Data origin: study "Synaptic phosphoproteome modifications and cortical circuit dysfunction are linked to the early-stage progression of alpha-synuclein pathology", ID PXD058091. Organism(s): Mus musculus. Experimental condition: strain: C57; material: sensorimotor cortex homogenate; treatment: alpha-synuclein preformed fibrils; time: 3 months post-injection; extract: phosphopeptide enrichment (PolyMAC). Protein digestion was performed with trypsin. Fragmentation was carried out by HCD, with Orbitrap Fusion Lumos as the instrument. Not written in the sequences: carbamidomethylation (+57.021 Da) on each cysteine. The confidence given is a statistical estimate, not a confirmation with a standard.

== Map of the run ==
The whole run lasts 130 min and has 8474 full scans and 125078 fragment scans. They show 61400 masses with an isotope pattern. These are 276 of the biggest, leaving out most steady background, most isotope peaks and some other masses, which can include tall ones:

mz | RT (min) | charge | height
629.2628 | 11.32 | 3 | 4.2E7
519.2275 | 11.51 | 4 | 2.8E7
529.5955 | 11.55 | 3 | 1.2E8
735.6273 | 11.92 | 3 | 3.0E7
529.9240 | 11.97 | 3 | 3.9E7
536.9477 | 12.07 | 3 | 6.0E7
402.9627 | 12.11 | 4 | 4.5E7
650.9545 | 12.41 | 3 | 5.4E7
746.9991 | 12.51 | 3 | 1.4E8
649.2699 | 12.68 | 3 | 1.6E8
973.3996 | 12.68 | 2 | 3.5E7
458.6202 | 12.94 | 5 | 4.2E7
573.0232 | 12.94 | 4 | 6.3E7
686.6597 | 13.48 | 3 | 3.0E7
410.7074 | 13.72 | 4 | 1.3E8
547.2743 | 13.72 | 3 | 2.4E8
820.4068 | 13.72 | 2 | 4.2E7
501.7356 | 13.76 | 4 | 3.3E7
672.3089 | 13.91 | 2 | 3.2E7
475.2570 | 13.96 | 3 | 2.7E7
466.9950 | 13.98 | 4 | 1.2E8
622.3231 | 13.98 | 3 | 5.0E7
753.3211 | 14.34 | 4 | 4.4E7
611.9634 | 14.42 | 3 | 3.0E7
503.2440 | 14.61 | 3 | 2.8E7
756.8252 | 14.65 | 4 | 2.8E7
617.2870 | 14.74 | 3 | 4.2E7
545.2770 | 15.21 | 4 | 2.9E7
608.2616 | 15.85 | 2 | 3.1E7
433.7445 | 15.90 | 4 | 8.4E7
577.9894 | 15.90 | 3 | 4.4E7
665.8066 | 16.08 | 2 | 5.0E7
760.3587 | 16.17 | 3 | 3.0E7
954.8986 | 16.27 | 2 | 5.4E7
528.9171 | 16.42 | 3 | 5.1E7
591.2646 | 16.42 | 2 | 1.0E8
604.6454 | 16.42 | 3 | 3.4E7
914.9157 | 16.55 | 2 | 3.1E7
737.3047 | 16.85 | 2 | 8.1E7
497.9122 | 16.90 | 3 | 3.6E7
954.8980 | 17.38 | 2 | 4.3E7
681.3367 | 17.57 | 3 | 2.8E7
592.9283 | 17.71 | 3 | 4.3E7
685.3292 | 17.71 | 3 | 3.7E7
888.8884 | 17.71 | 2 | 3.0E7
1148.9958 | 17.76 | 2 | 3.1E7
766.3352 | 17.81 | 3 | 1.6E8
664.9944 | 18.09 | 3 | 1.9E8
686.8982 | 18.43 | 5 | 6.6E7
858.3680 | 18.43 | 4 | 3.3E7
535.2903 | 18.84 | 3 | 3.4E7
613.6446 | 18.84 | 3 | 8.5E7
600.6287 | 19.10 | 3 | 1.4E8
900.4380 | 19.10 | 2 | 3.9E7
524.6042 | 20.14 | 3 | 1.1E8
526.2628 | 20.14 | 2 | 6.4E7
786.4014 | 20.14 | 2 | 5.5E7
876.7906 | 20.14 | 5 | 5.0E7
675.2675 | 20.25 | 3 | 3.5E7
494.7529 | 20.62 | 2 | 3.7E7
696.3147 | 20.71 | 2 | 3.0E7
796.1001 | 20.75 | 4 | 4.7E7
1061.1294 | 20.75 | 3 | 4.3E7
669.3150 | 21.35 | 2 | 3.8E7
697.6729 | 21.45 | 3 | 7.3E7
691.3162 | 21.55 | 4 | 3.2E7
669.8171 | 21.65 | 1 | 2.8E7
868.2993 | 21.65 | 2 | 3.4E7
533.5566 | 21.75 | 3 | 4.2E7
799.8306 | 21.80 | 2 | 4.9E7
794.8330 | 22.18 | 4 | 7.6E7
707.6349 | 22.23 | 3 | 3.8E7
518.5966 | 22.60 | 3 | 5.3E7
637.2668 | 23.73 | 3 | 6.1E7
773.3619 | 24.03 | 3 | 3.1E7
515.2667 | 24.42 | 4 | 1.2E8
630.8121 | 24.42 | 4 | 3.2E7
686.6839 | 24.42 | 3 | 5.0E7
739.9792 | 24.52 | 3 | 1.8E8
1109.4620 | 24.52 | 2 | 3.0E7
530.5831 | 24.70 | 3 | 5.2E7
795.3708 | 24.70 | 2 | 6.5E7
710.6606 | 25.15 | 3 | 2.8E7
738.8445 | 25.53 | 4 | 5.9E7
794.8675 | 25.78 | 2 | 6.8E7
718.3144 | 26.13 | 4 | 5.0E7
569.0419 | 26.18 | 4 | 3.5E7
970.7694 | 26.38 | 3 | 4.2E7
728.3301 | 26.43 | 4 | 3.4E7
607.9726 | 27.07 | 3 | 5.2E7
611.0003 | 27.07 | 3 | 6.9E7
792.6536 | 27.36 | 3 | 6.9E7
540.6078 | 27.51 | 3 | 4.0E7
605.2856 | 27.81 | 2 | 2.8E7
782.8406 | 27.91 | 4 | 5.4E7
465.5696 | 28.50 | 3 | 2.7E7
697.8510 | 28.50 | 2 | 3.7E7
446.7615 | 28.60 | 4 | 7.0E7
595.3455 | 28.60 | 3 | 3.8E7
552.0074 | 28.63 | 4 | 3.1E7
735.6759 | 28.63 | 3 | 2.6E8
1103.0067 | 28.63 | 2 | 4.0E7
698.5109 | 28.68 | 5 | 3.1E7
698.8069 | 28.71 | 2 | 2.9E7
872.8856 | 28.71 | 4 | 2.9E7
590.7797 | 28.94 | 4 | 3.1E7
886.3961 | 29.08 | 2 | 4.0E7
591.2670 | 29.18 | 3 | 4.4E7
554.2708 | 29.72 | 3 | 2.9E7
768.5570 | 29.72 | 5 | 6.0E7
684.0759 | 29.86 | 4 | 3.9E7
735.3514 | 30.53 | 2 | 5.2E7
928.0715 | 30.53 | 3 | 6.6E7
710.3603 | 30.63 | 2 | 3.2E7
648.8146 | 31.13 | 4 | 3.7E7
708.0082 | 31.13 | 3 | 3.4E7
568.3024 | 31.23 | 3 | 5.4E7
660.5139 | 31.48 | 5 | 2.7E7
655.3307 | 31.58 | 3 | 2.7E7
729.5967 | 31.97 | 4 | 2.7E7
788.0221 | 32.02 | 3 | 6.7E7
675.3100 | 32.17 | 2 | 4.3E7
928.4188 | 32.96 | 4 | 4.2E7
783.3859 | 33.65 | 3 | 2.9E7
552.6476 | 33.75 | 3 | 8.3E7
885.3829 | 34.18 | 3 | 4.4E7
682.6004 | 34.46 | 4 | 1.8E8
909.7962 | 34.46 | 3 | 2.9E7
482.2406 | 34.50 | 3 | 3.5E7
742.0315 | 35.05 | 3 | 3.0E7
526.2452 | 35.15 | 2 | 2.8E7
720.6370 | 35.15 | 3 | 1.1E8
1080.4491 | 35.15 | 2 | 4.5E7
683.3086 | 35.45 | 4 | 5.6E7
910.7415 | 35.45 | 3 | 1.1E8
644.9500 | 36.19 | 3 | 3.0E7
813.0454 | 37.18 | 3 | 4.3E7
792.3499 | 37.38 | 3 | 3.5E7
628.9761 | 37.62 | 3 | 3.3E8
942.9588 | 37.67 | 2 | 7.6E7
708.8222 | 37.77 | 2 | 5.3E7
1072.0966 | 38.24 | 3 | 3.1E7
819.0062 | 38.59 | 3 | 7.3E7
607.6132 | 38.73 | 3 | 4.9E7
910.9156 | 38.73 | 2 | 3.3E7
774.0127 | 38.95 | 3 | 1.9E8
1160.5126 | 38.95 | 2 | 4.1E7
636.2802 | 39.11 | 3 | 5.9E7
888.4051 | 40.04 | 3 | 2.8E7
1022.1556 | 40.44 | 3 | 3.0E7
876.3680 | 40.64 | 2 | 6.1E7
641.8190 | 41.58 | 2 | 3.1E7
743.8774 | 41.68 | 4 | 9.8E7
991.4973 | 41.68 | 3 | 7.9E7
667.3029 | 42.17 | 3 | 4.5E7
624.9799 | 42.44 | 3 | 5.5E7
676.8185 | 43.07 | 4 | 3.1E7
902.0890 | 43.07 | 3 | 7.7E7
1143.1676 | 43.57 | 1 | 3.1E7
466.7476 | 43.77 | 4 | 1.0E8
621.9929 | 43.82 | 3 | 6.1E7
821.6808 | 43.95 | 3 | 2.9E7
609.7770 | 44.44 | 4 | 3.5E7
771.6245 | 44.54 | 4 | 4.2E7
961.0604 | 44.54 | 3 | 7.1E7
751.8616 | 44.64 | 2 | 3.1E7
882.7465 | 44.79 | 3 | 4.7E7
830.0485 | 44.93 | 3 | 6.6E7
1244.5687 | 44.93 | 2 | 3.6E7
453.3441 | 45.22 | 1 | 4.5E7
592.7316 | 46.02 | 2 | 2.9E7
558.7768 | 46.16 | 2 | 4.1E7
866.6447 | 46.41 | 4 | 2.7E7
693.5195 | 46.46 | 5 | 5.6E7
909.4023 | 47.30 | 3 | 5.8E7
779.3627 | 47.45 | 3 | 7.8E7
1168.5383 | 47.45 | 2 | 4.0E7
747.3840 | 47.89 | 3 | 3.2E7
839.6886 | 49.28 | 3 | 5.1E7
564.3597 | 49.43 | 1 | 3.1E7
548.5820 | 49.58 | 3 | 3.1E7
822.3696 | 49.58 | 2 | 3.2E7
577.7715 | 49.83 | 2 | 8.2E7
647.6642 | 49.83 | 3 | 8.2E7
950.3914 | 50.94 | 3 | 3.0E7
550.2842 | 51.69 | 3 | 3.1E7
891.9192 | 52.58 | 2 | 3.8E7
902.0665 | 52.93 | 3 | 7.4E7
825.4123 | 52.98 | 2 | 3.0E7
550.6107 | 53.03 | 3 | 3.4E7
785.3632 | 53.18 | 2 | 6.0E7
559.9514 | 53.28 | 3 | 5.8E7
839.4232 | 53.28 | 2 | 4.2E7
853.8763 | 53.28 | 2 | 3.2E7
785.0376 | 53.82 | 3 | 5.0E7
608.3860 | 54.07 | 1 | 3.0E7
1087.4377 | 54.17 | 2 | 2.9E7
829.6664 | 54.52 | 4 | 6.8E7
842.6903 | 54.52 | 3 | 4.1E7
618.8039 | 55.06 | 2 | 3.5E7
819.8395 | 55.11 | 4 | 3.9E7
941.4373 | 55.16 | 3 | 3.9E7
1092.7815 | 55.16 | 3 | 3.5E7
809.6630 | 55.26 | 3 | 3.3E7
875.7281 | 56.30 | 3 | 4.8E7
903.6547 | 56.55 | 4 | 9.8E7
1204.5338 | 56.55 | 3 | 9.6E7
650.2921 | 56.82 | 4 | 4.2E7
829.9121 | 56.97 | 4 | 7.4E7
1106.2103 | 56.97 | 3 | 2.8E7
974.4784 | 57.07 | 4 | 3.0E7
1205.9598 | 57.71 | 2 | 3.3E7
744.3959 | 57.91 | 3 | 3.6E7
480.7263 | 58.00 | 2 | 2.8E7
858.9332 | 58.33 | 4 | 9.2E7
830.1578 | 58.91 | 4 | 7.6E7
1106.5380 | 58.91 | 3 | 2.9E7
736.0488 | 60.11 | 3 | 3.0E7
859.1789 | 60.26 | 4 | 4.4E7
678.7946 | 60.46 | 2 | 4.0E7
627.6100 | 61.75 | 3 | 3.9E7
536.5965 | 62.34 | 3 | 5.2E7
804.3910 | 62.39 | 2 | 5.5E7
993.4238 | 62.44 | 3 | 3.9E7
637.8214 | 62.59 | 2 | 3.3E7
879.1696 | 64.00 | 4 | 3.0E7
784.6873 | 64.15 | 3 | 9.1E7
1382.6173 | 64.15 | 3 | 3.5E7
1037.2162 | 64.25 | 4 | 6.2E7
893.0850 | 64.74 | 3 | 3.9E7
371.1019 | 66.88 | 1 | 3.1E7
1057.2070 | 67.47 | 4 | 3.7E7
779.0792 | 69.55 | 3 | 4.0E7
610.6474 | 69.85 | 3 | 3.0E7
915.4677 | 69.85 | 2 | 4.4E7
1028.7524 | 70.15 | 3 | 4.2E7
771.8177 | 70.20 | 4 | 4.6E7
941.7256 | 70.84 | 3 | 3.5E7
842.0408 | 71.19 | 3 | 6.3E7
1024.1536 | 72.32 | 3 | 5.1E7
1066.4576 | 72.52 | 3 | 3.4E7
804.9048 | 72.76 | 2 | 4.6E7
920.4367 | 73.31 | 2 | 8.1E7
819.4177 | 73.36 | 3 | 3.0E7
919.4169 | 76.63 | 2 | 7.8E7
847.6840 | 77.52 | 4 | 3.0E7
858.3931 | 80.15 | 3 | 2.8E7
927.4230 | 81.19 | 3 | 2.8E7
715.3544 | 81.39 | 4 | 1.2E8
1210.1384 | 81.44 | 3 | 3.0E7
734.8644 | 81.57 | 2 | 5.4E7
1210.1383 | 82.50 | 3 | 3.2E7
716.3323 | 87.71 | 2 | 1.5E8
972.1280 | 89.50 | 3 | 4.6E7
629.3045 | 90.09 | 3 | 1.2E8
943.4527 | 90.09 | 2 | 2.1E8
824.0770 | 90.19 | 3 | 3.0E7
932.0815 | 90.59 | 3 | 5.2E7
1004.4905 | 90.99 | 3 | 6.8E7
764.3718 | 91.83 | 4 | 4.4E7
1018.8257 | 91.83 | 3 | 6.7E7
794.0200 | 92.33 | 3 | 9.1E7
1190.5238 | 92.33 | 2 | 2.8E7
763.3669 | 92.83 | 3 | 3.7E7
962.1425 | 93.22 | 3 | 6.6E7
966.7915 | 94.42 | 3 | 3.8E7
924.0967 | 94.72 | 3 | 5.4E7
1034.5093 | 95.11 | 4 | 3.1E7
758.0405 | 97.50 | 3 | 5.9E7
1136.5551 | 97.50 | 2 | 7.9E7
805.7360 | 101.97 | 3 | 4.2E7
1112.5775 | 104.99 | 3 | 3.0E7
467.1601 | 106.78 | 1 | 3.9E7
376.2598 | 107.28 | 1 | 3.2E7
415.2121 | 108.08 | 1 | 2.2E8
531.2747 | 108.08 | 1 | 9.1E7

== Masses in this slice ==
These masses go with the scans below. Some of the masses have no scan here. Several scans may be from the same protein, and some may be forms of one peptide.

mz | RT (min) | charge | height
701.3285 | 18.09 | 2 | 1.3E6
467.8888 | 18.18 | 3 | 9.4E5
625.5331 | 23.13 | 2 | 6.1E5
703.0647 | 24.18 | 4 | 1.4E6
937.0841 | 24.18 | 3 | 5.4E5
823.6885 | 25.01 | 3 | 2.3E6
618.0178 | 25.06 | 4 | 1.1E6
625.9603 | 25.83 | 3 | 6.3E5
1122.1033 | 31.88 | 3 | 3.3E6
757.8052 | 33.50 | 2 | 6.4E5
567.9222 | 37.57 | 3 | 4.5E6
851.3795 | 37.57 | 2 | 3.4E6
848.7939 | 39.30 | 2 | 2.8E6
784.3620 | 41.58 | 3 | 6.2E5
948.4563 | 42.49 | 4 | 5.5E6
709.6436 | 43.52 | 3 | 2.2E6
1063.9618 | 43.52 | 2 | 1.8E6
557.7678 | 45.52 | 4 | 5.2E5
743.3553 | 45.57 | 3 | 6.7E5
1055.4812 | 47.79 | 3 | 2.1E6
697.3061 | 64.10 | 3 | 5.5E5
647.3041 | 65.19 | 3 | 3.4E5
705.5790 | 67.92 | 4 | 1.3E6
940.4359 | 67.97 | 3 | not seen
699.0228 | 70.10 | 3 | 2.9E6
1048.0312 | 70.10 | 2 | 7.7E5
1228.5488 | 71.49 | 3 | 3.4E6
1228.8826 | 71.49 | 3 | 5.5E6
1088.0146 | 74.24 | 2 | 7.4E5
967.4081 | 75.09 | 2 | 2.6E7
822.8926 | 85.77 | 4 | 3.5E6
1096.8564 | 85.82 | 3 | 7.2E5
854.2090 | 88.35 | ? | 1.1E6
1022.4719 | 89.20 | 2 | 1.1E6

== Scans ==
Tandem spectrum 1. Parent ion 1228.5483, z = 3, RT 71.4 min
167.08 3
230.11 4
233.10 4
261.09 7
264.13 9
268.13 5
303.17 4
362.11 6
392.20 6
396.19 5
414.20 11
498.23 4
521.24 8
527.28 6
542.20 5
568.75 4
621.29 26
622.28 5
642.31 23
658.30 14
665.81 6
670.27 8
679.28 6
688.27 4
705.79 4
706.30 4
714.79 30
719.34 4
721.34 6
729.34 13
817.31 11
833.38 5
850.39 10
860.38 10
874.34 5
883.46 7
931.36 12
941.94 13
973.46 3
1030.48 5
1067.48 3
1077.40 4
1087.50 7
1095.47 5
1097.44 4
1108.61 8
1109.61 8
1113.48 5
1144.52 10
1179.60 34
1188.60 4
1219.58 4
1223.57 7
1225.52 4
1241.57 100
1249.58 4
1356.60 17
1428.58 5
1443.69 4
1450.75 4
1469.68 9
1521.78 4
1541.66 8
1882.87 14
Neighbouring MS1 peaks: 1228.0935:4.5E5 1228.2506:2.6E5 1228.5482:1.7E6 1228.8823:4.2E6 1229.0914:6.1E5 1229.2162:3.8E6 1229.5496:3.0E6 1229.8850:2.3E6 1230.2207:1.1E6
Best hit: MEPPS(+79.97)PTQEGGPSQNALPSTQLDPGGGLMAHEGGMK, 75% / MEPPSPT(+79.97)QEGGPSQNALPSTQLDPGGGLMAHEGGMK, 10% / another sequence or form, 15%
The doubt is over which residue is modified.
Fragment assignments for the first candidate:
ion	m/z
y4	392.20
y5 +E	521.24
y6 +H	658.30
y7 +A	729.34
y8 +M	860.38
y9 +L	973.46
y10 +G	1030.48
y11 +G	1087.50
y12 +G	1144.52
y13 +P	1241.57
y13++	621.29
y14 +D	1356.60
y15 +L	1469.68
y19	1882.87
y19++	941.94
b2 +ME	261.09
b9	1077.40
y13-H2O	1223.57
a2	233.10
int. TQ	230.11
int. PPS(+79.97)	362.11
int. PSTQ	414.20
int. PSQNA	498.23
int. PSTQL	527.28
int. PSTQLD	642.31
int. PPS(+79.97)PTQ	688.27

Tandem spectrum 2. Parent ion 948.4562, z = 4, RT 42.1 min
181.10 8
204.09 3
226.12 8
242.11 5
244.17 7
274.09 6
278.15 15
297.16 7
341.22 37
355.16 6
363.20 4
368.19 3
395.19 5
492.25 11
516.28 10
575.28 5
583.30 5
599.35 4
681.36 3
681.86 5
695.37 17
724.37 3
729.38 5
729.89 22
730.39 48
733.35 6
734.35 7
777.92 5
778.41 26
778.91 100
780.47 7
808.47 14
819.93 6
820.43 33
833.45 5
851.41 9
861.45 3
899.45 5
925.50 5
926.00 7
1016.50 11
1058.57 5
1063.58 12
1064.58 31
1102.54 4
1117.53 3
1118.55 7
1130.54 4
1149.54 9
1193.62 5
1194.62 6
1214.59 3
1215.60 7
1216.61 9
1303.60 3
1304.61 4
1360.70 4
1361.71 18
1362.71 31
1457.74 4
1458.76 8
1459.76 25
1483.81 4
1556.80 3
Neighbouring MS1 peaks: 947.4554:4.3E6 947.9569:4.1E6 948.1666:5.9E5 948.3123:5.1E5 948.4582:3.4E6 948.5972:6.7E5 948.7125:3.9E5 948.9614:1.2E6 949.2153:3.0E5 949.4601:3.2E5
Best hit: RTPNNPGNPSNPGPPKTPEN(+0.98)S(+79.97)LIVTNPSSTQPNSAK, 20% / RTPNNPGNPSNPGPPKT(+79.97)PENSLIVTNPSSTQPNSAK at M+1, 20% / RTPNNPGNPSNPGPPKTPENSLIVT(+79.97)NPSSTQPNSAK at M+1, 10% / RTPNNPGNPSNPGPPKTPENS(+79.97)LIVTNPSSTQPNSAK at M+1, 10% / another sequence or form, 40%
Fragment assignments for the first candidate:
ion	m/z
y5	516.28
y10	1016.50
y11 +N	1130.54
y15	1556.80
y15++	778.91
b5	583.30
b8 +PGN	851.41
b11 +PSN	1149.54
b11++	575.28
b13 +PG	1303.60
b13 M+1	1304.61

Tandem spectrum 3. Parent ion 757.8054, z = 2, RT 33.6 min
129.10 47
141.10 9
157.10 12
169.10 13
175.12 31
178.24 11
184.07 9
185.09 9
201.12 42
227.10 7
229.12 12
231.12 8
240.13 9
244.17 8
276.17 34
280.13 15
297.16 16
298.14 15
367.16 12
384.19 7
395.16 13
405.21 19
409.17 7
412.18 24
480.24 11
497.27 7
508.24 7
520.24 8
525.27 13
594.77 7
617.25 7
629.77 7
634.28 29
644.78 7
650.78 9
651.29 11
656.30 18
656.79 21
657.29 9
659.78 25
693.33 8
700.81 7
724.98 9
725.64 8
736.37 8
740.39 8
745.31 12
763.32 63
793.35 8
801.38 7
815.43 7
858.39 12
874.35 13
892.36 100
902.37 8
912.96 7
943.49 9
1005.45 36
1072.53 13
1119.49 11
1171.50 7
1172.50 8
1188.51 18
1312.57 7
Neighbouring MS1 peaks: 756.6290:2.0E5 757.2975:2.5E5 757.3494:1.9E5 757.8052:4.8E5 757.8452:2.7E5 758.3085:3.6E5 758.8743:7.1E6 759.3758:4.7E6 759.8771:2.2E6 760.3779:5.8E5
Best hit: DIS(+79.97)NLEENDETR, 99%
Fragment assignments:
ion	m/z
y1 +R	175.12
y2 +T	276.17
y3 +E	405.21
y4 +D	520.24
y5 +N	634.28
y6 +E	763.32
y7 +E	892.36
y8 +L	1005.45
y9 +N	1119.49
b2 +DI	229.12
y5-NH3	617.25
y6-H2O	745.31
y7-H2O	874.35
y10-H3PO4	1188.51
y10-H3PO4++	594.77
b3-H3PO4	298.14
b4-H3PO4	412.18
b5-H3PO4	525.27
a2	201.12

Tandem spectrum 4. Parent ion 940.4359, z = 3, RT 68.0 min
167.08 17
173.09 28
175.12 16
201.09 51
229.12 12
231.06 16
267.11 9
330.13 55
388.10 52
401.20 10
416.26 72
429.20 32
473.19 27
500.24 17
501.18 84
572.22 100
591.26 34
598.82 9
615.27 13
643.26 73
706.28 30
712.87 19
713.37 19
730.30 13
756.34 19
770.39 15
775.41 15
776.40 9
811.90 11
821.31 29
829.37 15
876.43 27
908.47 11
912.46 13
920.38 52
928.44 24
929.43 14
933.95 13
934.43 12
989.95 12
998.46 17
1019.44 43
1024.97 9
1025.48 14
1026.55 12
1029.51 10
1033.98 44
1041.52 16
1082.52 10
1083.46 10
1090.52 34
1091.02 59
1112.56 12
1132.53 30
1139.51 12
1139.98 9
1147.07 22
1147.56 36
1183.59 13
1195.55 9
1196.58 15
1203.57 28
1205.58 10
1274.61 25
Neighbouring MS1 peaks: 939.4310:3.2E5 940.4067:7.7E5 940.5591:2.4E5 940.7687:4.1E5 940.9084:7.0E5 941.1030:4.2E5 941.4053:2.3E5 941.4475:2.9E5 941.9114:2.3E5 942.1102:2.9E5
Best hit: AEEVILAEDET(+79.97)DVEQRHPFDGALR, 99%
Fragment assignments:
ion	m/z
y1 +R	175.12
y4 +GAL	416.26
y7 +PFD	775.41
y8 +H	912.46
y10++ +QR	598.82
y12++ +VE	712.87
y13++ +D	770.39
y19++	1139.51
b2 +AE	201.09
b3 +E	330.13
b4 +V	429.20
y14-H3PO4++	811.90
y15-H3PO4++	876.43
y16-H3PO4++	933.95
y17-H3PO4++	998.46
y18-H3PO4++	1033.98
y19-H3PO4++	1090.52
y20-H3PO4++	1147.07
a2	173.09
a4	401.20
precursor-H2O+++	934.43
y12++ M+1	713.37
y19-H3PO4++ M+1	1091.02
y20-H3PO4++ M+1	1147.56

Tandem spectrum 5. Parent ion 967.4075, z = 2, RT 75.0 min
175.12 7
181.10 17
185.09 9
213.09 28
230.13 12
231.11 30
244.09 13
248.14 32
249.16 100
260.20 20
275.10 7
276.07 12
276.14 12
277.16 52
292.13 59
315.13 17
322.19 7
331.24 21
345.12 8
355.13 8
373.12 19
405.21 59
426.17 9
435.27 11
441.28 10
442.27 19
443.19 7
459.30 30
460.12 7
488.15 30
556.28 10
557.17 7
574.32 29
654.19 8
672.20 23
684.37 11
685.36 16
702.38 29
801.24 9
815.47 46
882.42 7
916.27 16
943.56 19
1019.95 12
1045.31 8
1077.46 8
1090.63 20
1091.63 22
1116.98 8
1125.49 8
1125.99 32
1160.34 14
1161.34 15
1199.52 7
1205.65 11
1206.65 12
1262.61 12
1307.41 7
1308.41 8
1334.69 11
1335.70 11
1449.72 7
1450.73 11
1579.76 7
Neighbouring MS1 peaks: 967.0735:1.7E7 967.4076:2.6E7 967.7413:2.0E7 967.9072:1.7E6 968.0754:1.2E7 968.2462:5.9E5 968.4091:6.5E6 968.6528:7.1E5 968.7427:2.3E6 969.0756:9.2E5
Best hit: (+42.01)-AMGSGGAGSEQEDT(+79.97)VLFR, 40% / (+42.01)-AMGSGGAGS(+79.97)EQEDTVLFR, 20% / another sequence or form, 40%
The doubt is over which residue is modified.
Fragment assignments for the first candidate:
ion	m/z
y1 +R	175.12
y2 +F	322.19
y3 +L	435.27
y11-H3PO4	1262.61

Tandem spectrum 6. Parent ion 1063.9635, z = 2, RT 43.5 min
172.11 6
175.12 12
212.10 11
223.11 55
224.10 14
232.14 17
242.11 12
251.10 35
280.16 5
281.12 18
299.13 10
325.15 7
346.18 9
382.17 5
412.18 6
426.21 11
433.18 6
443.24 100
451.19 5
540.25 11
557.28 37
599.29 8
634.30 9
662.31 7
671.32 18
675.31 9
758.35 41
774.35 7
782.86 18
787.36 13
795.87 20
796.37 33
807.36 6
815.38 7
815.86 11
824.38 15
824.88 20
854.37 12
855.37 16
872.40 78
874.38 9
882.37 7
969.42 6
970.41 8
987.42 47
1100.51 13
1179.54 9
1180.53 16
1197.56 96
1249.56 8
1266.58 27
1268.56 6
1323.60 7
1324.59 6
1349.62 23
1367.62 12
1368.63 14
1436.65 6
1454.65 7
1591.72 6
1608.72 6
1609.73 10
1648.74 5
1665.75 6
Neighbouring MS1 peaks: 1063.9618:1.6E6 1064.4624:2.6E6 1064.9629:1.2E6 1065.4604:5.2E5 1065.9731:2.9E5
Best hit: SYLGPGSTS(+79.97)PLDNSNNPNGR, 98%
Fragment assignments:
ion	m/z
y1 +R	175.12
y2 +G	232.14
y3 +N	346.18
y4 +P	443.24
y5 +N	557.28
y6 +N	671.32
y7 +S	758.35
y8 +N	872.40
y9 +D	987.42
y10 +L	1100.51
y11 +P	1197.56
y11++	599.29
y17++	882.37
b2 +SY	251.10
b7	662.31
y4-NH3	426.21
y5-NH3	540.25
y8-NH3	855.37
y11-H2O	1179.54
y11-NH3	1180.53
y12-H3PO4	1266.58
y13-H3PO4	1367.62
y14-H3PO4	1454.65
y16-H3PO4	1608.72
y17-H3PO4	1665.75
a2	223.11
int. NP	212.10
int. PGS-H2O	224.10
int. PGS	242.11
int. GPGS	299.13
y13-H3PO4 M+1	1368.63
y16-H3PO4 M+1	1609.73

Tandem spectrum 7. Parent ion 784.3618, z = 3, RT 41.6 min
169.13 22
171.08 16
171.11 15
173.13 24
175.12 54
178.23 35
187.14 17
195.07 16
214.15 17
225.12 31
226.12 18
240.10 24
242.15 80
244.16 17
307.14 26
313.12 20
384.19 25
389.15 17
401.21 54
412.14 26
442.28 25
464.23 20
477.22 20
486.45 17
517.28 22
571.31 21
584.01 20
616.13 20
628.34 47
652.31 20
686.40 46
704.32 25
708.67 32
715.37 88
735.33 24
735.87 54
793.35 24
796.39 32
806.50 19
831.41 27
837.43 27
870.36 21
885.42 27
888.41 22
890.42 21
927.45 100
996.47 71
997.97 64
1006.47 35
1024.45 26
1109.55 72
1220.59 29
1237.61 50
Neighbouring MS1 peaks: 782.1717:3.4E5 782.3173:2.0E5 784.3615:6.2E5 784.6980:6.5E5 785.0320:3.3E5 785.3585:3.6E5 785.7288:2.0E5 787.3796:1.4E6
Best hit: IQQDSGCKVQIS(+79.97)PDSGGLPER, 99%
Fragment assignments:
ion	m/z
y1 +R	175.12
y3 +PE	401.21
y5 +GL	571.31
y6 +G	628.34
y7 +S	715.37
y9 +PD	927.45
y9++	464.23
b2 +IQ	242.15
b19++	1024.45
y3-NH3	384.19
y10-H3PO4	996.47
y11-H3PO4	1109.55
y12-H3PO4	1237.61
y19-H3PO4++	1006.47
b2-NH3	225.12
a2	214.15
int. GL	171.11

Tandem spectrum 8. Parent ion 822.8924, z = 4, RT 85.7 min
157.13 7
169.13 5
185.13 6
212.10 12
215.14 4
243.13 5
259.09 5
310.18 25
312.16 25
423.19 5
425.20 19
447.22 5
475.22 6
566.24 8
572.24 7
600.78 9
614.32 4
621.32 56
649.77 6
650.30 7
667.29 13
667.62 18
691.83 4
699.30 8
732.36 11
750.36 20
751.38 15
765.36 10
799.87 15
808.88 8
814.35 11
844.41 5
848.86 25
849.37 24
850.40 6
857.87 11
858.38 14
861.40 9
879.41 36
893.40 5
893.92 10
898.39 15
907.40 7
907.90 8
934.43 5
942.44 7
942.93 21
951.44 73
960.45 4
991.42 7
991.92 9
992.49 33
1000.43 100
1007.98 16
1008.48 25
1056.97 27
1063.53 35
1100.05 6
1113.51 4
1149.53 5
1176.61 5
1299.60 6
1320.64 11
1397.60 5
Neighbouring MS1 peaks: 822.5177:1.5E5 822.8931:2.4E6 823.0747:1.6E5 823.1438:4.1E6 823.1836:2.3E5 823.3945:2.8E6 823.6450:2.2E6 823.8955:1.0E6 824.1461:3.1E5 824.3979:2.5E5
Best hit: VTQREHS(+79.97)NEHVTESVADLLALEEPVDYK, 98%
Fragment assignments:
ion	m/z
y2 +YK	310.18
y3 +D	425.20
y5 +PV	621.32
y6 +E	750.36
y7 +E	879.41
y8 +L	992.49
y9 +A	1063.53
y10 +L	1176.61
b5	614.32
b6 +H	751.38
b10++	649.77
b11 +V	1397.60
b11++	699.30
b13++ +TE	814.35
b14++ +S	857.87
b14+++	572.24
b15++ +V	907.40
b17++ +AD	1000.43
b17+++	667.29
b18++ +L	1056.97
b19++ +L	1113.51
y6-H2O	732.36
y7-H2O	861.40
b3-NH3	312.16
b10-H3PO4++	600.78
b13-H3PO4++	765.36
b14-H3PO4++	808.88
b14-H2O++	848.86
b15-H2O++	898.39
b16-H3PO4++	893.92
b17-H3PO4++	951.44
b17-H2O++	991.42
b17-NH3++	991.92
b18-H3PO4++	1007.98
b20-H3PO4++	1100.05
int. LA-CO	157.13
int. LA	185.13
int. LE-CO	215.14
int. LE	243.13
int. EE	259.09
int. PVDY	475.22
b17+++ M+1	667.62
b15++ M+1	907.90
b18-H3PO4++ M+1	1008.48

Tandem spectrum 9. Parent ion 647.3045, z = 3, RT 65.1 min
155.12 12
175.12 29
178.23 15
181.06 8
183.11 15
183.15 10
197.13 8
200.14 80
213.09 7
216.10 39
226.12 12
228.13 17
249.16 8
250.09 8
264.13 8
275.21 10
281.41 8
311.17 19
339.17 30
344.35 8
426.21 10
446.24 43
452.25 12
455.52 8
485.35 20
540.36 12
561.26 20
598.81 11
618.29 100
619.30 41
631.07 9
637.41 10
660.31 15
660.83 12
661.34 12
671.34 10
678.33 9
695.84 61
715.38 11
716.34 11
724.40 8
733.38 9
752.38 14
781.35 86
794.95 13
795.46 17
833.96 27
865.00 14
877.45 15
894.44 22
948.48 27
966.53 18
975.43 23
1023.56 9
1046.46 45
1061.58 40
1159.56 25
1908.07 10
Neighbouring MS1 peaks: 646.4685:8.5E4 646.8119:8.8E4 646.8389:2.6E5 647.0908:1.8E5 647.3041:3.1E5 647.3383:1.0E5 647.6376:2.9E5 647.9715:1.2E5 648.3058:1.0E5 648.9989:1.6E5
Best hit: (-17.03)-QNLLAS(+79.97)REALYGDAAER, 99%
Fragment assignments:
ion	m/z
y1 +R	175.12
y4 +AAE	446.24
y5 +D	561.26
y6 +G	618.29
y7 +Y	781.35
y8 +L	894.44
b3 +(-17.03)-QNL	339.17
b4 +L	452.25
b8	975.43
b9 +A	1046.46
b10 +L	1159.56
y12-H3PO4++	660.31
y13-H3PO4++	695.84
y14-H3PO4++	752.38
b8-H3PO4	877.45
b9-H3PO4	948.48
b10-H3PO4	1061.58
a3	311.17
int. NL-CO	200.14
int. NL	228.13

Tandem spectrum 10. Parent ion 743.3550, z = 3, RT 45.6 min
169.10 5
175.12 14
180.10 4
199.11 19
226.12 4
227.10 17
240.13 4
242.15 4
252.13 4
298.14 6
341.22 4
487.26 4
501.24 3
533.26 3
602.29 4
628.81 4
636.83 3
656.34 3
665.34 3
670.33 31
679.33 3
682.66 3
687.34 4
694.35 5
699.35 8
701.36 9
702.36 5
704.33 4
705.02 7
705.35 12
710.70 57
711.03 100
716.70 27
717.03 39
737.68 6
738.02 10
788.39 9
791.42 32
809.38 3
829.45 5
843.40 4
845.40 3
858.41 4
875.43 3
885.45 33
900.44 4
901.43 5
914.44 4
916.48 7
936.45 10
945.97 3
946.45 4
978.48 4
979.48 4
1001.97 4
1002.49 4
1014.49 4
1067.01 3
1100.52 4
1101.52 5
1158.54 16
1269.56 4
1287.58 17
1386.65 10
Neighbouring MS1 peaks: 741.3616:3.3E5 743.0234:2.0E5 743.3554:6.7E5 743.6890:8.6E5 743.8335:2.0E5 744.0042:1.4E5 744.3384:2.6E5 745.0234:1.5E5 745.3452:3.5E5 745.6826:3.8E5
Best hit: LQAMREEQNRT(+79.97)PLMFQR, 99%
Fragment assignments:
ion	m/z
y1 +R	175.12
y6	791.42
b2 +LQ	242.15
b7	858.41
b9 +QN	1100.52
b10++ +R	628.81
y10-H3PO4++	636.83
b11-H3PO4++	670.33
b16-H3PO4++	978.48
precursor-H3PO4+++	710.70
precursor-NH3+++	737.68
precursor-H3PO4+++ M+1	711.03
precursor-NH3+++ M+1	738.02
b9 M+1	1101.52

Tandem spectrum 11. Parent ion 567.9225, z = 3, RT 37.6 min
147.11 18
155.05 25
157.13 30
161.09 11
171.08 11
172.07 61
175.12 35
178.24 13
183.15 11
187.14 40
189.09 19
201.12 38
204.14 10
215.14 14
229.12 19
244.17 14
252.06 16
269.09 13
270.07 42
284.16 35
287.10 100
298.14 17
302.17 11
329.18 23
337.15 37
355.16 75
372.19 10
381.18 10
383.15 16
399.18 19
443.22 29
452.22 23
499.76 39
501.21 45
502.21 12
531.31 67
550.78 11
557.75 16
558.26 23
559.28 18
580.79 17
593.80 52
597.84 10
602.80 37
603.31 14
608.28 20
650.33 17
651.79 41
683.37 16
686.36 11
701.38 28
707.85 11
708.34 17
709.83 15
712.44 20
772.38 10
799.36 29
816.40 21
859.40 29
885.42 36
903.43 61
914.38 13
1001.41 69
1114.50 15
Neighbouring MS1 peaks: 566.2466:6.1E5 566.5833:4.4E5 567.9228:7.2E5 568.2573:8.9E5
Best hit: GNDLSTISDTS(+79.97)PMKR, 90% / GNDLSTISDT(+79.97)SPMKR, 10%
The doubt is over which residue is modified.
Fragment assignments for the first candidate:
ion	m/z
y1 +R	175.12
y4 +PMK	531.31
y6 +TS(+79.97)	799.36
y7 +D	914.38
y8 +S	1001.41
y8++	501.21
y9 +I	1114.50
y9++	557.75
y10++ +T	608.28
y11++ +S	651.79
y12++ +L	708.34
b2 +GN	172.07
b3 +D	287.10
y6-H3PO4	701.38
y7-H3PO4	816.40
y8-H3PO4	903.43
y8-H3PO4++	452.22
y11-H3PO4++	602.80
b2-NH3	155.05
b3-H2O	269.09
b3-NH3	270.07
b4-NH3	383.15
int. ST-CO	161.09
int. ST-H2O	171.08
int. TI-CO	187.14
int. ST	189.09
int. LS	201.12
int. TI	215.14
int. DL	229.12
int. LST-H2O	284.16
int. LST	302.17

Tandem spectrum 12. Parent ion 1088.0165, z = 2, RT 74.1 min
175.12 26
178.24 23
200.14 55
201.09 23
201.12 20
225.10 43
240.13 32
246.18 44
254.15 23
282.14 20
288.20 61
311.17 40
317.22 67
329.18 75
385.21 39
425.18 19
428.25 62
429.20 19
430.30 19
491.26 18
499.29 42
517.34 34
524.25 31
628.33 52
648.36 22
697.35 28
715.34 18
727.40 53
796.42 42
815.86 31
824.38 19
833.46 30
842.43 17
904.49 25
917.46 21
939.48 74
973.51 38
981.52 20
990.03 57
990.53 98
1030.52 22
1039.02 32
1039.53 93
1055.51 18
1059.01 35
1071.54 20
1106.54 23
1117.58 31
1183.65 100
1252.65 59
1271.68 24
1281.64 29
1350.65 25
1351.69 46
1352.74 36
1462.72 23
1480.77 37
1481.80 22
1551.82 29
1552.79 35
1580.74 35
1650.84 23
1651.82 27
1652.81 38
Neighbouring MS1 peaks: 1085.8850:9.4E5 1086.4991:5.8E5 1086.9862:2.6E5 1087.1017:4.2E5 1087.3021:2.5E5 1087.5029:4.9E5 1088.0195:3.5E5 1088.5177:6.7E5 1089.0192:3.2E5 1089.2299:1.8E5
Best hit: AKEVAEVS(+79.97)PLS(+79.97)AANMSIAVK, 99%
Fragment assignments:
ion	m/z
y2 +VK	246.18
y3 +A	317.22
y4 +I	430.30
y5 +S	517.34
y8 +ANM	833.46
y9 +A	904.49
y12 +PLS(+79.97)	1281.64
b2 +AK	200.14
b3 +E	329.18
b4 +V	428.25
b5 +A	499.29
b6 +E	628.33
b7 +V	727.40
y10-H3PO4	973.51
y12-H3PO4	1183.65
y13-H3PO4	1350.65
b3-H2O	311.17
b8-H3PO4	796.42
b14-H3PO4++	715.34
b16-H3PO4++	824.38
precursor-H3PO4++	1039.02
int. EVAE	429.20

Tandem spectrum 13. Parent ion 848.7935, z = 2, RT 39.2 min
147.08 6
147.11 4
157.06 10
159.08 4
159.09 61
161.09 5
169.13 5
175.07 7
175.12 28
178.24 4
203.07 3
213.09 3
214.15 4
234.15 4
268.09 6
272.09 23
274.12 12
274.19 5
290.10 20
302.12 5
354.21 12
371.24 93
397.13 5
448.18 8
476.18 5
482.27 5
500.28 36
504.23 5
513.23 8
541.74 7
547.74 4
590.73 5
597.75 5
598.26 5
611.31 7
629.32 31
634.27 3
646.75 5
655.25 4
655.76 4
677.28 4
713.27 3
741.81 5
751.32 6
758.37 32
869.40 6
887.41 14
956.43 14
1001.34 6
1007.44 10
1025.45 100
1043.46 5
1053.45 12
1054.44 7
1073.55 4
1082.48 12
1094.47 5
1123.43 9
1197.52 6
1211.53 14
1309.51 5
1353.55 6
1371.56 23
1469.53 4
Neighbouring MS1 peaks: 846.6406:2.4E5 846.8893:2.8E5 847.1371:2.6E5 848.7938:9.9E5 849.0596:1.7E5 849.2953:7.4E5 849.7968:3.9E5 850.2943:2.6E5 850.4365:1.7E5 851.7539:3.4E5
Best hit: SSDWS(+79.97)S(+79.97)EEEEPVR, 99%
Fragment assignments:
ion	m/z
y1 +R	175.12
y2 +V	274.19
y3 +P	371.24
y4 +E	500.28
y5 +E	629.32
y6 +E	758.37
y7 +E	887.41
b2 +SS	175.07
b3 +D	290.10
b4 +W	476.18
y3-NH3	354.21
y4-H2O	482.27
y5-H2O	611.31
y7-H2O	869.40
y8-H3PO4	956.43
y9-H3PO4	1123.43
y10-H3PO4	1309.51
b2-H2O	157.06
b3-H2O	272.09
a2	147.08
a4	448.18
int. SD	203.07
int. DW-CO	274.12
int. DW	302.12
imm(W)	159.09

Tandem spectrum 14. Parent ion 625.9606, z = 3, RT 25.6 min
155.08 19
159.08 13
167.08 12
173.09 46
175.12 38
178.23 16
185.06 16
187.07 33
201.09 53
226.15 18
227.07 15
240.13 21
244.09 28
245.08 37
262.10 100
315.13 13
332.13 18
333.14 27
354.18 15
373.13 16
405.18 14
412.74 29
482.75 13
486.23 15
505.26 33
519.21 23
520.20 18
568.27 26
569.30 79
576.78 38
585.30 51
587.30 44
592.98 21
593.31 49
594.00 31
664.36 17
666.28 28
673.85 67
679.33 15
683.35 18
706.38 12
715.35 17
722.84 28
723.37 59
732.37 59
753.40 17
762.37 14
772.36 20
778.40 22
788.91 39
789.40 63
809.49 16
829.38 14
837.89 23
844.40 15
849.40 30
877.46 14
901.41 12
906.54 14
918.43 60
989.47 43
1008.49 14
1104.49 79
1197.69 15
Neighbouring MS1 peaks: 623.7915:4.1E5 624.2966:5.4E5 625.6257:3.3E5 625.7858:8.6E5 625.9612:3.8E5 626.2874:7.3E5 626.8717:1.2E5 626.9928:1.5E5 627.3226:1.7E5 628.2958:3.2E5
Best hit: AEMVSTNIRHS(+79.97)PPAER at M+1, 75% / AEMVST(+79.97)NIRHSPPAER at M+1, 10% / another sequence or form, 15%
The doubt is over which residue is modified.
Fragment assignments for the first candidate:
ion	m/z
y1 +R	175.12
y5	569.30
y11++	679.33
y12++ +S	722.84
y14++ +MV	837.89
b2 +AE	201.09
b3 +M	332.13
y12-H3PO4++	673.85
y14-H3PO4++	788.91
a2	173.09

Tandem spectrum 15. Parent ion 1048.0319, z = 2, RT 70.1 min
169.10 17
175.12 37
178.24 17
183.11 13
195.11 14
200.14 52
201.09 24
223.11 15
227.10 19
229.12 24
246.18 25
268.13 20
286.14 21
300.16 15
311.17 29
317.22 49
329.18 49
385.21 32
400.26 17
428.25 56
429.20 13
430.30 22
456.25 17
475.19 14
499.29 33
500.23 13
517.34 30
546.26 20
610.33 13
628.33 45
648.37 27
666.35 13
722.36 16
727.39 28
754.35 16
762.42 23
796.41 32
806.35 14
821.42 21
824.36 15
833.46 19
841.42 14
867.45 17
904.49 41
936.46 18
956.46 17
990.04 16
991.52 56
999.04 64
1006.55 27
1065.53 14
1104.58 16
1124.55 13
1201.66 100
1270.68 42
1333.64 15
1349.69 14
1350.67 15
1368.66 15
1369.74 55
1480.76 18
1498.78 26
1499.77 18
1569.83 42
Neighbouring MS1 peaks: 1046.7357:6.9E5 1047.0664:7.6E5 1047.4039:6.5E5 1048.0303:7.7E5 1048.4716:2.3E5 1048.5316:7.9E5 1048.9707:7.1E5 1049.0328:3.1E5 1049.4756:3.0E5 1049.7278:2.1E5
Relative to scan 12, the neutral mass is about 79.97 Da lighter. The peaks in common include that scan's b6, b7, y2, y3, y4, y5, y8 and y9. Shifted by that mass: that scan's y12 to 1201.66.
Best hit: AKEVAEVS(+79.97)PLSAANMSIAVK, 99%
Fragment assignments:
ion	m/z
y2 +VK	246.18
y3 +A	317.22
y4 +I	430.30
y5 +S	517.34
y6 +M	648.37
y7 +N	762.42
y8 +A	833.46
y9 +A	904.49
y10 +S	991.52
y12 +PL	1201.66
y13 +S(+79.97)	1368.66
b2 +AK	200.14
b3 +E	329.18
b4 +V	428.25
b5 +A	499.29
b6 +E	628.33
b7 +V	727.39
b13	1333.64
y13-H3PO4	1270.68
y14-H3PO4	1369.74
y15-H3PO4	1498.78
y16-H3PO4	1569.83
b2-NH3	183.11
b3-H2O	311.17
b8-H3PO4	796.41
b10-H3PO4	1006.55
b14-H3PO4	1349.69
b15-H3PO4	1480.76
precursor-H3PO4++	999.04
int. AE	201.09
int. EV	229.12
int. EVA	300.16
int. EVAE	429.20

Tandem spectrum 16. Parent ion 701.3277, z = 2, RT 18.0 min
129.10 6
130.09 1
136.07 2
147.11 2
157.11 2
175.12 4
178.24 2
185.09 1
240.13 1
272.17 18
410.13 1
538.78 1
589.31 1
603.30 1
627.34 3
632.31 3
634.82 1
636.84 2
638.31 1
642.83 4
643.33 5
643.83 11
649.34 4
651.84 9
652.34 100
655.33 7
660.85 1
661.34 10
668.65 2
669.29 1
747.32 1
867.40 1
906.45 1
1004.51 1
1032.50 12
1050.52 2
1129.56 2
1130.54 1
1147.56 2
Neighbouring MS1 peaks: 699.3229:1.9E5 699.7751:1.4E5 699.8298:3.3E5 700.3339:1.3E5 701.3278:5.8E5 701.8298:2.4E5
Best hit: RMAGPAAPPGGS(+79.97)PR, 90%
Fragment assignments:
ion	m/z
y1 +R	175.12
y2 +P	272.17
y7	747.32
b7	655.33
y1-H2O	157.11
y7-H3PO4	649.34
y13-H3PO4	1147.56
b12-H3PO4	1032.50
b13-H3PO4	1129.56
a7	627.34
precursor-H3PO4++	652.34
int. PAA	240.13

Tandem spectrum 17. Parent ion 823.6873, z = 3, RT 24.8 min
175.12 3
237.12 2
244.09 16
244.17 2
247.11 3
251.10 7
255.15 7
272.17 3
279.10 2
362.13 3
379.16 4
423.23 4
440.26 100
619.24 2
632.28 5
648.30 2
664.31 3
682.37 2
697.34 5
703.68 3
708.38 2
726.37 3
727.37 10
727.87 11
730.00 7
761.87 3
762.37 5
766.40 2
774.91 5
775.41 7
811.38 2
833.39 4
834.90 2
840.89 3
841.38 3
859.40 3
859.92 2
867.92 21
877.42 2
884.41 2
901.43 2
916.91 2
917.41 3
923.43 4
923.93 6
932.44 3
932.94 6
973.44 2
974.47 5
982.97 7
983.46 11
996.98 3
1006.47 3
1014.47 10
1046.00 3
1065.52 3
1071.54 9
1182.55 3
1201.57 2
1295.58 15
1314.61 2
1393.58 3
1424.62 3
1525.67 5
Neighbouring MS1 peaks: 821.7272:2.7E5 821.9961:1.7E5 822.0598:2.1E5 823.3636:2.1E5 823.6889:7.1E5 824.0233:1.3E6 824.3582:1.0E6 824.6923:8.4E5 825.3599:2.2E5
Best hit: GADYTEPDS(+79.97)PREPPGGAHDPAPR, 99%
Fragment assignments:
ion	m/z
y1 +R	175.12
y2 +P	272.17
y4 +PA	440.26
y9	877.42
y10 +P	974.47
y11 +P	1071.54
y14++ +PRE	727.37
y17++ +PDS(+79.97)	916.91
b3 +GAD	244.09
y2-NH3	255.15
y4-NH3	423.23
y17-H3PO4++	867.92
y18-H3PO4++	932.44
y19-H3PO4++	982.97
b6-H2O	619.24
int. DY-CO	251.10
int. DY	279.10
y14++ M+1	727.87
y17++ M+1	917.41
y18-H3PO4++ M+1	932.94
y19-H3PO4++ M+1	983.46

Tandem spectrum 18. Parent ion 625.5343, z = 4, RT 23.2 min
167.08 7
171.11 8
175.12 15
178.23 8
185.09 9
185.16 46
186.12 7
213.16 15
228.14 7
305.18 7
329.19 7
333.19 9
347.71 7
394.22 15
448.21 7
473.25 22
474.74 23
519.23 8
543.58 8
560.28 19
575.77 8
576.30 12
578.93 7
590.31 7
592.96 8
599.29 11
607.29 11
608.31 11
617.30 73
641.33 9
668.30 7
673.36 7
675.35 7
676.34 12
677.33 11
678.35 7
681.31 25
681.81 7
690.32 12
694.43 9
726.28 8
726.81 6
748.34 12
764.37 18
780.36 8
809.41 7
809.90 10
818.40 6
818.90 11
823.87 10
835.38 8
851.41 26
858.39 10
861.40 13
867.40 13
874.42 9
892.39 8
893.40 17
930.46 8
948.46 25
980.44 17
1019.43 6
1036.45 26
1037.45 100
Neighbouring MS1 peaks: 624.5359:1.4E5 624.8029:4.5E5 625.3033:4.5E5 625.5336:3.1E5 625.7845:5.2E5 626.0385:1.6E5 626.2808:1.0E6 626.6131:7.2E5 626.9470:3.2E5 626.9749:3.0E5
Best hit: RAPS(+79.97)PTAHLHSGSPTSSMGSGSPGR, 70% / RAPSPTAHLHSGS(+79.97)PTSSMGSGSPGR, 10% / RAPSPTAHLHS(+79.97)GSPTSSMGSGSPGR, 5% / another sequence or form, 15%
The doubt is over which residue is modified.
Fragment assignments for the first candidate:
ion	m/z
y1 +R	175.12
y3 +PG	329.19
y5 +GS	473.25
y6 +S	560.28
y7 +G	617.30
y8 +M	748.34
y9 +S	835.38
b2 +RA	228.14
b13++	690.32
y7-H2O	599.29
y18-NH3++	861.40
b4-H3PO4	394.22
b13-H3PO4++	641.33
b13-H2O++	681.31
b13-NH3++	681.81
b15-H2O++	780.36
b16-H2O++	823.87
b17-H2O++	867.40
Further peaks fit a co-eluting peptide: VIGSGCNLDSAR (2+, m/z 624.80): b2 213.16, y3 333.19, y4 448.21, y8 892.39, y10 1036.45

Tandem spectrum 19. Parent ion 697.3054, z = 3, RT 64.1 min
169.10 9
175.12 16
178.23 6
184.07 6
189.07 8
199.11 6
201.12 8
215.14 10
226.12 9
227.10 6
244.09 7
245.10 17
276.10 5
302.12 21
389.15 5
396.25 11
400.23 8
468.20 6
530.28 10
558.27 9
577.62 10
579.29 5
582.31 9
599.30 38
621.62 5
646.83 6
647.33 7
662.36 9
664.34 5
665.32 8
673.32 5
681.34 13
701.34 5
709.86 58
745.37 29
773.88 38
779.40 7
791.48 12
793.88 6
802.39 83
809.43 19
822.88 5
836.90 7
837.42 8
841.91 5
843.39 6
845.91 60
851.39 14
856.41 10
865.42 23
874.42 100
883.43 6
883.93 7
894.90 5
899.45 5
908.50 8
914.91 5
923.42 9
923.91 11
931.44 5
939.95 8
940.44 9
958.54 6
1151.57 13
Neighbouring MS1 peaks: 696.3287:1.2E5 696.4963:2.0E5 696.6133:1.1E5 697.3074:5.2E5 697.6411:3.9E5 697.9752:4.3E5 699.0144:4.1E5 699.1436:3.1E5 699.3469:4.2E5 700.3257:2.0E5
Best hit: (+42.01)-AMGSGGAGS(+79.97)EQEDTVLFRR, 99%
Fragment assignments:
ion	m/z
y1 +R	175.12
y6	791.48
y6++	396.25
y9++ +QED	582.31
y10++ +E	646.83
y14++	822.88
y15++ +G	851.39
y16++ +S	894.90
y17++ +G	923.42
b2 +(+42.01)-AM	245.10
b3 +G	302.12
b4 +S	389.15
y11-H3PO4++	681.34
y12-H3PO4++	709.86
y13-H3PO4++	745.37
y14-H3PO4++	773.88
y15-H3PO4++	802.39
y16-H3PO4++	845.91
y17-H3PO4++	874.42
y17-NH3++	914.91
y18-H3PO4++	939.95
int. MG	189.07
int. TV	201.12
int. MGS	276.10
y10++ M+1	647.33

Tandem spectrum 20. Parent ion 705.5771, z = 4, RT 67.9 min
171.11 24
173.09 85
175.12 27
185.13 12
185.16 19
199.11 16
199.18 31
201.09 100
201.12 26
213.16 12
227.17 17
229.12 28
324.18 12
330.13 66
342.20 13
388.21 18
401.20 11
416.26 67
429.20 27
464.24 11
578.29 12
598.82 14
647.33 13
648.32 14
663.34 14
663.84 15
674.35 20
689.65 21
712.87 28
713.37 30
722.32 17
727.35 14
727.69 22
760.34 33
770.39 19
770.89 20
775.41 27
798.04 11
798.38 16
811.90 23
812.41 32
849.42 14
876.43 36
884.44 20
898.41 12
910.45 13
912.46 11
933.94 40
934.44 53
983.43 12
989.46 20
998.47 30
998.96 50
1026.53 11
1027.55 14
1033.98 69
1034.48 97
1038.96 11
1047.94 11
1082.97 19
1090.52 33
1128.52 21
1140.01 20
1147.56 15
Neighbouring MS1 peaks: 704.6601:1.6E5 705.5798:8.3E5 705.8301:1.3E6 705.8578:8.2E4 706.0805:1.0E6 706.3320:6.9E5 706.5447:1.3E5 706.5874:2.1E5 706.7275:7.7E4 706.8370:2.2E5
Same neutral mass as scan 4, at another charge and at about the same time. Recurring here: that scan's b4, y1, y4, y7, y8, y10++, y12++ and y13++.
Best hit: AEEVILAEDET(+79.97)DVEQRHPFDGALR, 99%
Fragment assignments:
ion	m/z
y1 +R	175.12
y4 +GAL	416.26
y7 +PFD	775.41
y7++	388.21
y8 +H	912.46
y10++ +QR	598.82
y11++ +E	663.34
y12++ +V	712.87
y13++ +D	770.39
y18++	1082.97
y18+++	722.32
b2 +AE	201.09
b3 +E	330.13
b4 +V	429.20
y14-H3PO4++	811.90
y15-H3PO4++	876.43
y16-H3PO4++	933.94
y17-H3PO4++	998.47
y18-H3PO4++	1033.98
y19-H3PO4++	1090.52
a2	173.09
a4	401.20
int. LA	185.13
int. VI-CO	185.16
int. IL-CO	199.18
int. EV-CO	201.12
int. VI	213.16
int. IL	227.17
int. EV	229.12
int. EVI	342.20
y11++ M+1	663.84
y12++ M+1	713.37
y13++ M+1	770.89
y14-H3PO4++ M+1	812.41
y16-H3PO4++ M+1	934.44
y17-H3PO4++ M+1	998.96
y18-H3PO4++ M+1	1034.48

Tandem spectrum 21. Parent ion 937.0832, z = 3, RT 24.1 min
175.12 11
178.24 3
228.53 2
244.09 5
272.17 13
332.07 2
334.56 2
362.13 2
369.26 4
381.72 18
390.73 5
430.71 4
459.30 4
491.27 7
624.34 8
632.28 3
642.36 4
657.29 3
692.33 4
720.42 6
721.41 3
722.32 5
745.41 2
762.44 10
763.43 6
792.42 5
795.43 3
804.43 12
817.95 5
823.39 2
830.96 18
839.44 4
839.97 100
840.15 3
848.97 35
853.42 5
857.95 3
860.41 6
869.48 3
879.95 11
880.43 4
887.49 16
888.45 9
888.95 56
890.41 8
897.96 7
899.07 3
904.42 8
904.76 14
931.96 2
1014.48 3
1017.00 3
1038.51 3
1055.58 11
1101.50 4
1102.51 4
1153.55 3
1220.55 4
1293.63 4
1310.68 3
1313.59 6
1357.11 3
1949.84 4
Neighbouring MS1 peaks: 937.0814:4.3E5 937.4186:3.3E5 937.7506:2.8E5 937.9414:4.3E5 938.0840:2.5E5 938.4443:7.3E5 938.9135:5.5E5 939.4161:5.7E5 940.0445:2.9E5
Compared with scan 17, this peptide measures about 340.19 Da heavier. Recurring here: scan 17's b3, y1 and y2.
Best hit: GADYTEPDSPREPPGGAHDPAPRS(+79.97)PR, 90%
Fragment assignments:
ion	m/z
y1 +R	175.12
y2 +P	272.17
y5 +PRS(+79.97)	692.33
y7 +PA	860.41
y7++	430.71
b3 +GAD	244.09
b19	1949.84
y7-H3PO4	762.44
y7-H3PO4++	381.72
b24-H3PO4++	1220.55
precursor-H3PO4+++	904.42
precursor-H3PO4+++ M+1	904.76

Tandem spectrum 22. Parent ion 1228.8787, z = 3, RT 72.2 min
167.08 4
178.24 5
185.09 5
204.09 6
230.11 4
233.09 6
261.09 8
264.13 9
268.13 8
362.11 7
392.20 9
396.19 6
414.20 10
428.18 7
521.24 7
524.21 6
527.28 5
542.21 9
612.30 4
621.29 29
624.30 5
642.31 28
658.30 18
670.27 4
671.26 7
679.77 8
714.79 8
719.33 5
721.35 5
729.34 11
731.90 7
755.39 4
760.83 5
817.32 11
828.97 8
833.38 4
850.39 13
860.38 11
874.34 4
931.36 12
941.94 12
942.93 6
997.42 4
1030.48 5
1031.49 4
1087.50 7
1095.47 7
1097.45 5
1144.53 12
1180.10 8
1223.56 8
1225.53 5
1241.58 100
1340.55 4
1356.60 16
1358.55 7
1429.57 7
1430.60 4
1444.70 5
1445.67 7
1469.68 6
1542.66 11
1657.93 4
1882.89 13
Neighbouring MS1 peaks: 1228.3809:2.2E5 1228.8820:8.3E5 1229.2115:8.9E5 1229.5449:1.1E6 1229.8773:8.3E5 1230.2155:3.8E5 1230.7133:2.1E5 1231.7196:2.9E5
Best hit: MEPPS(+79.97)PTQEGGPSQNALPSTQLDPGGGLMAHEGGMK at M+1, 40% / MEPPSPTQEGGPS(+79.97)QNALPSTQLDPGGGLMAHEGGMK at M+1, 35% / MEPPSPTQEGGPS(+79.97)QN(+0.98)ALPSTQLDPGGGLMAHEGGMK, 5% / another sequence or form, 20%
Fragment assignments for the first candidate:
ion	m/z
y4	392.20
y5 +E	521.24
y6 +H	658.30
y7 +A	729.34
y8 +M	860.38
y10 +GL	1030.48
y11 +G	1087.50
y12 +G	1144.53
y13 +P	1241.58
y13++	621.29
y14 +D	1356.60
y15 +L	1469.68
y19	1882.89
y19++	941.94
b2 +ME	261.09
y13-H2O	1223.56
b5-H3PO4	524.21
a2	233.09
int. PS-H2O	167.08
int. PS	185.09
int. TQ	230.11
int. PPS(+79.97)	362.11
int. PSTQ	414.20
int. PSTQL	527.28
int. PSTQLD	642.31

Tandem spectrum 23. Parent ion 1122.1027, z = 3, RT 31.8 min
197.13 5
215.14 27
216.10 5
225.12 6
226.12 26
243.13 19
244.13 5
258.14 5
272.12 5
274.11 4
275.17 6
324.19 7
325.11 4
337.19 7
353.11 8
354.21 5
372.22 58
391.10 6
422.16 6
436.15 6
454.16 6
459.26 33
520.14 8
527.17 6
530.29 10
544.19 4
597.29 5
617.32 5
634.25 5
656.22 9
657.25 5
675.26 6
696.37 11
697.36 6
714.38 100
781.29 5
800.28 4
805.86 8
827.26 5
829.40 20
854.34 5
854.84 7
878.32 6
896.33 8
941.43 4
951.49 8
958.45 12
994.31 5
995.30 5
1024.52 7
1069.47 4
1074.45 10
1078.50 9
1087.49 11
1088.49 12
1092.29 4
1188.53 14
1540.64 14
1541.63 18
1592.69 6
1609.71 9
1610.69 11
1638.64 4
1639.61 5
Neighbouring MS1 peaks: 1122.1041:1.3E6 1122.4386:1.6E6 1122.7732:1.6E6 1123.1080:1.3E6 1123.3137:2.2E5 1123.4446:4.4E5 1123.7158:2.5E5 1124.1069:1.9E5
Best hit: ELVGDTGSQEGDNEQPS(+79.97)GS(+79.97)ETEEDPSASPQK, 25% / ELVGDTGS(+79.97)QEGDNEQPS(+79.97)GSETEEDPSASPQK, 20% / ELVGDTGS(+79.97)QEGDNEQPSGS(+79.97)ETEEDPSASPQK, 20% / ELVGDT(+79.97)GSQEGDNEQPS(+79.97)GSETEEDPSASPQK, 10% / another sequence or form, 25%
The doubt is over which residue is modified.
Fragment assignments for the first candidate:
ion	m/z
y2 +QK	275.17
y3 +P	372.22
y4 +S	459.26
y5 +A	530.29
y6 +S	617.32
y7 +P	714.38
y8 +D	829.40
y9 +E	958.45
y10 +E	1087.49
y11 +T	1188.53
b2 +EL	243.13
y2-NH3	258.14
y3-H2O	354.21
y7-H2O	696.37
y7-NH3	697.36
y10-H2O	1069.47
y16-H3PO4++	854.34
b2-H2O	225.12
b3-H2O	324.19
b6-H2O	597.29
a2	215.14
int. SQ	216.10
int. QP	226.12
int. VGD	272.12
int. GDT	274.11
y16-H3PO4++ M+1	854.84
y10 M+1	1088.49

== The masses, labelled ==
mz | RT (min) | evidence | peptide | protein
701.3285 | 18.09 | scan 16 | RMAGPAAPPGGS(+79.97)PR | Cacna1a
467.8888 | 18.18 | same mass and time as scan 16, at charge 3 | RMAGPAAPPGGS(+79.97)PR | Cacna1a
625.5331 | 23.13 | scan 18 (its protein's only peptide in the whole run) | RAPS(+79.97)PTAHLHSGSPTSSMGSGSPGR (site uncertain) | Rimbp2 (rests on one peptide)
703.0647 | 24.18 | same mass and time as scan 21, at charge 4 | GADYTEPDSPREPPGGAHDPAPRS(+79.97)PR | Cacna1a
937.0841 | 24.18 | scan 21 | GADYTEPDSPREPPGGAHDPAPRS(+79.97)PR | Cacna1a
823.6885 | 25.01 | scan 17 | GADYTEPDS(+79.97)PREPPGGAHDPAPR | Cacna1a
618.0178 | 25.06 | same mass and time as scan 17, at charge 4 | GADYTEPDS(+79.97)PREPPGGAHDPAPR | Cacna1a
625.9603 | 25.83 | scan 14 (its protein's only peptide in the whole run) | AEMVSTNIRHS(+79.97)PPAER at M+1 (site uncertain) | Camta1 (rests on one peptide)
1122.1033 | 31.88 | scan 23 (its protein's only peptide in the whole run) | ELVGDTGSQEGDNEQPS(+79.97)GS(+79.97)ETEEDPSASPQK (only a guess) | Smim13, if the peptide is right (rests on one peptide)
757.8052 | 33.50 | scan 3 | DIS(+79.97)NLEENDETR | Slc6a17
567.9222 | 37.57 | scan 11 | GNDLSTISDTS(+79.97)PMKR (site uncertain) | Cacna1a
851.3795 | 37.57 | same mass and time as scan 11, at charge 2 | GNDLSTISDTS(+79.97)PMKR (site uncertain) | Cacna1a
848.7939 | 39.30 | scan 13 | SSDWS(+79.97)S(+79.97)EEEEPVR | Atl1
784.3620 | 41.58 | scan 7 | IQQDSGCKVQIS(+79.97)PDSGGLPER | Khsrp
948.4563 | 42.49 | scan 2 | RTPNNPGNPSNPGPPKTPEN(+0.98)S(+79.97)LIVTNPSSTQPNSAK (only a guess) | Cacna1a, if the peptide is right
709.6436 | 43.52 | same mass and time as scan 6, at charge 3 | SYLGPGSTS(+79.97)PLDNSNNPNGR | Slc6a17
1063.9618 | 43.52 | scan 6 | SYLGPGSTS(+79.97)PLDNSNNPNGR | Slc6a17
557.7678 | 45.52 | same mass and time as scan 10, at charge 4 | LQAMREEQNRT(+79.97)PLMFQR | Cacna1a
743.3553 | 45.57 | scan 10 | LQAMREEQNRT(+79.97)PLMFQR | Cacna1a
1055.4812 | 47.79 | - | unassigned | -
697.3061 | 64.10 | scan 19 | (+42.01)-AMGSGGAGS(+79.97)EQEDTVLFRR | Smn1
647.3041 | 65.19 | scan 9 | (-17.03)-QNLLAS(+79.97)REALYGDAAER | Cacna1a
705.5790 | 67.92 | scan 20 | AEEVILAEDET(+79.97)DVEQRHPFDGALR | Cacna1a
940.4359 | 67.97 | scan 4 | AEEVILAEDET(+79.97)DVEQRHPFDGALR | Cacna1a
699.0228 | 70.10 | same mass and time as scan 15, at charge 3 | AKEVAEVS(+79.97)PLSAANMSIAVK | Cacna1a
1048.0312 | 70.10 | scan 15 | AKEVAEVS(+79.97)PLSAANMSIAVK | Cacna1a
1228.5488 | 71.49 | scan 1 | MEPPS(+79.97)PTQEGGPSQNALPSTQLDPGGGLMAHEGGMK (site uncertain) | Cacna1a
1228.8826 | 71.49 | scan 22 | MEPPS(+79.97)PTQEGGPSQNALPSTQLDPGGGLMAHEGGMK at M+1 (modification uncertain) | Cacna1a
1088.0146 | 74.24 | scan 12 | AKEVAEVS(+79.97)PLS(+79.97)AANMSIAVK | Cacna1a
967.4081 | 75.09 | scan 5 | (+42.01)-AMGSGGAGSEQEDT(+79.97)VLFR (only a guess) | Smn1, if the peptide is right
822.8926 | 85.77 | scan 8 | VTQREHS(+79.97)NEHVTESVADLLALEEPVDYK | Slc6a17
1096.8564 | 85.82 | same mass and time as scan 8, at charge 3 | VTQREHS(+79.97)NEHVTESVADLLALEEPVDYK | Slc6a17
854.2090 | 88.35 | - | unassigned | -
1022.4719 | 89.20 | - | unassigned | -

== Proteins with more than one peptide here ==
- Scans 1, 4, 9, 10, 11, 12, 15, 16, 17, 20, 21 and 22: 9 peptides of Voltage-dependent P/Q-type calcium channel subunit alpha-1A (Cacna1a, P97445). These scans cover residues 401-424, 745-764, 787-803, 1925-1977, 2061-2075, 2262-2275 and 2295-2320 of its 2368 residues. Scan 2 may belong here too.
- Scans 3, 6 and 8: 3 peptides of Sodium-dependent neutral amino acid transporter SLC6A17 (Slc6a17, Q8BJI1). These scans cover residues 7-34, 663-674 and 693-712 of its 727 residues.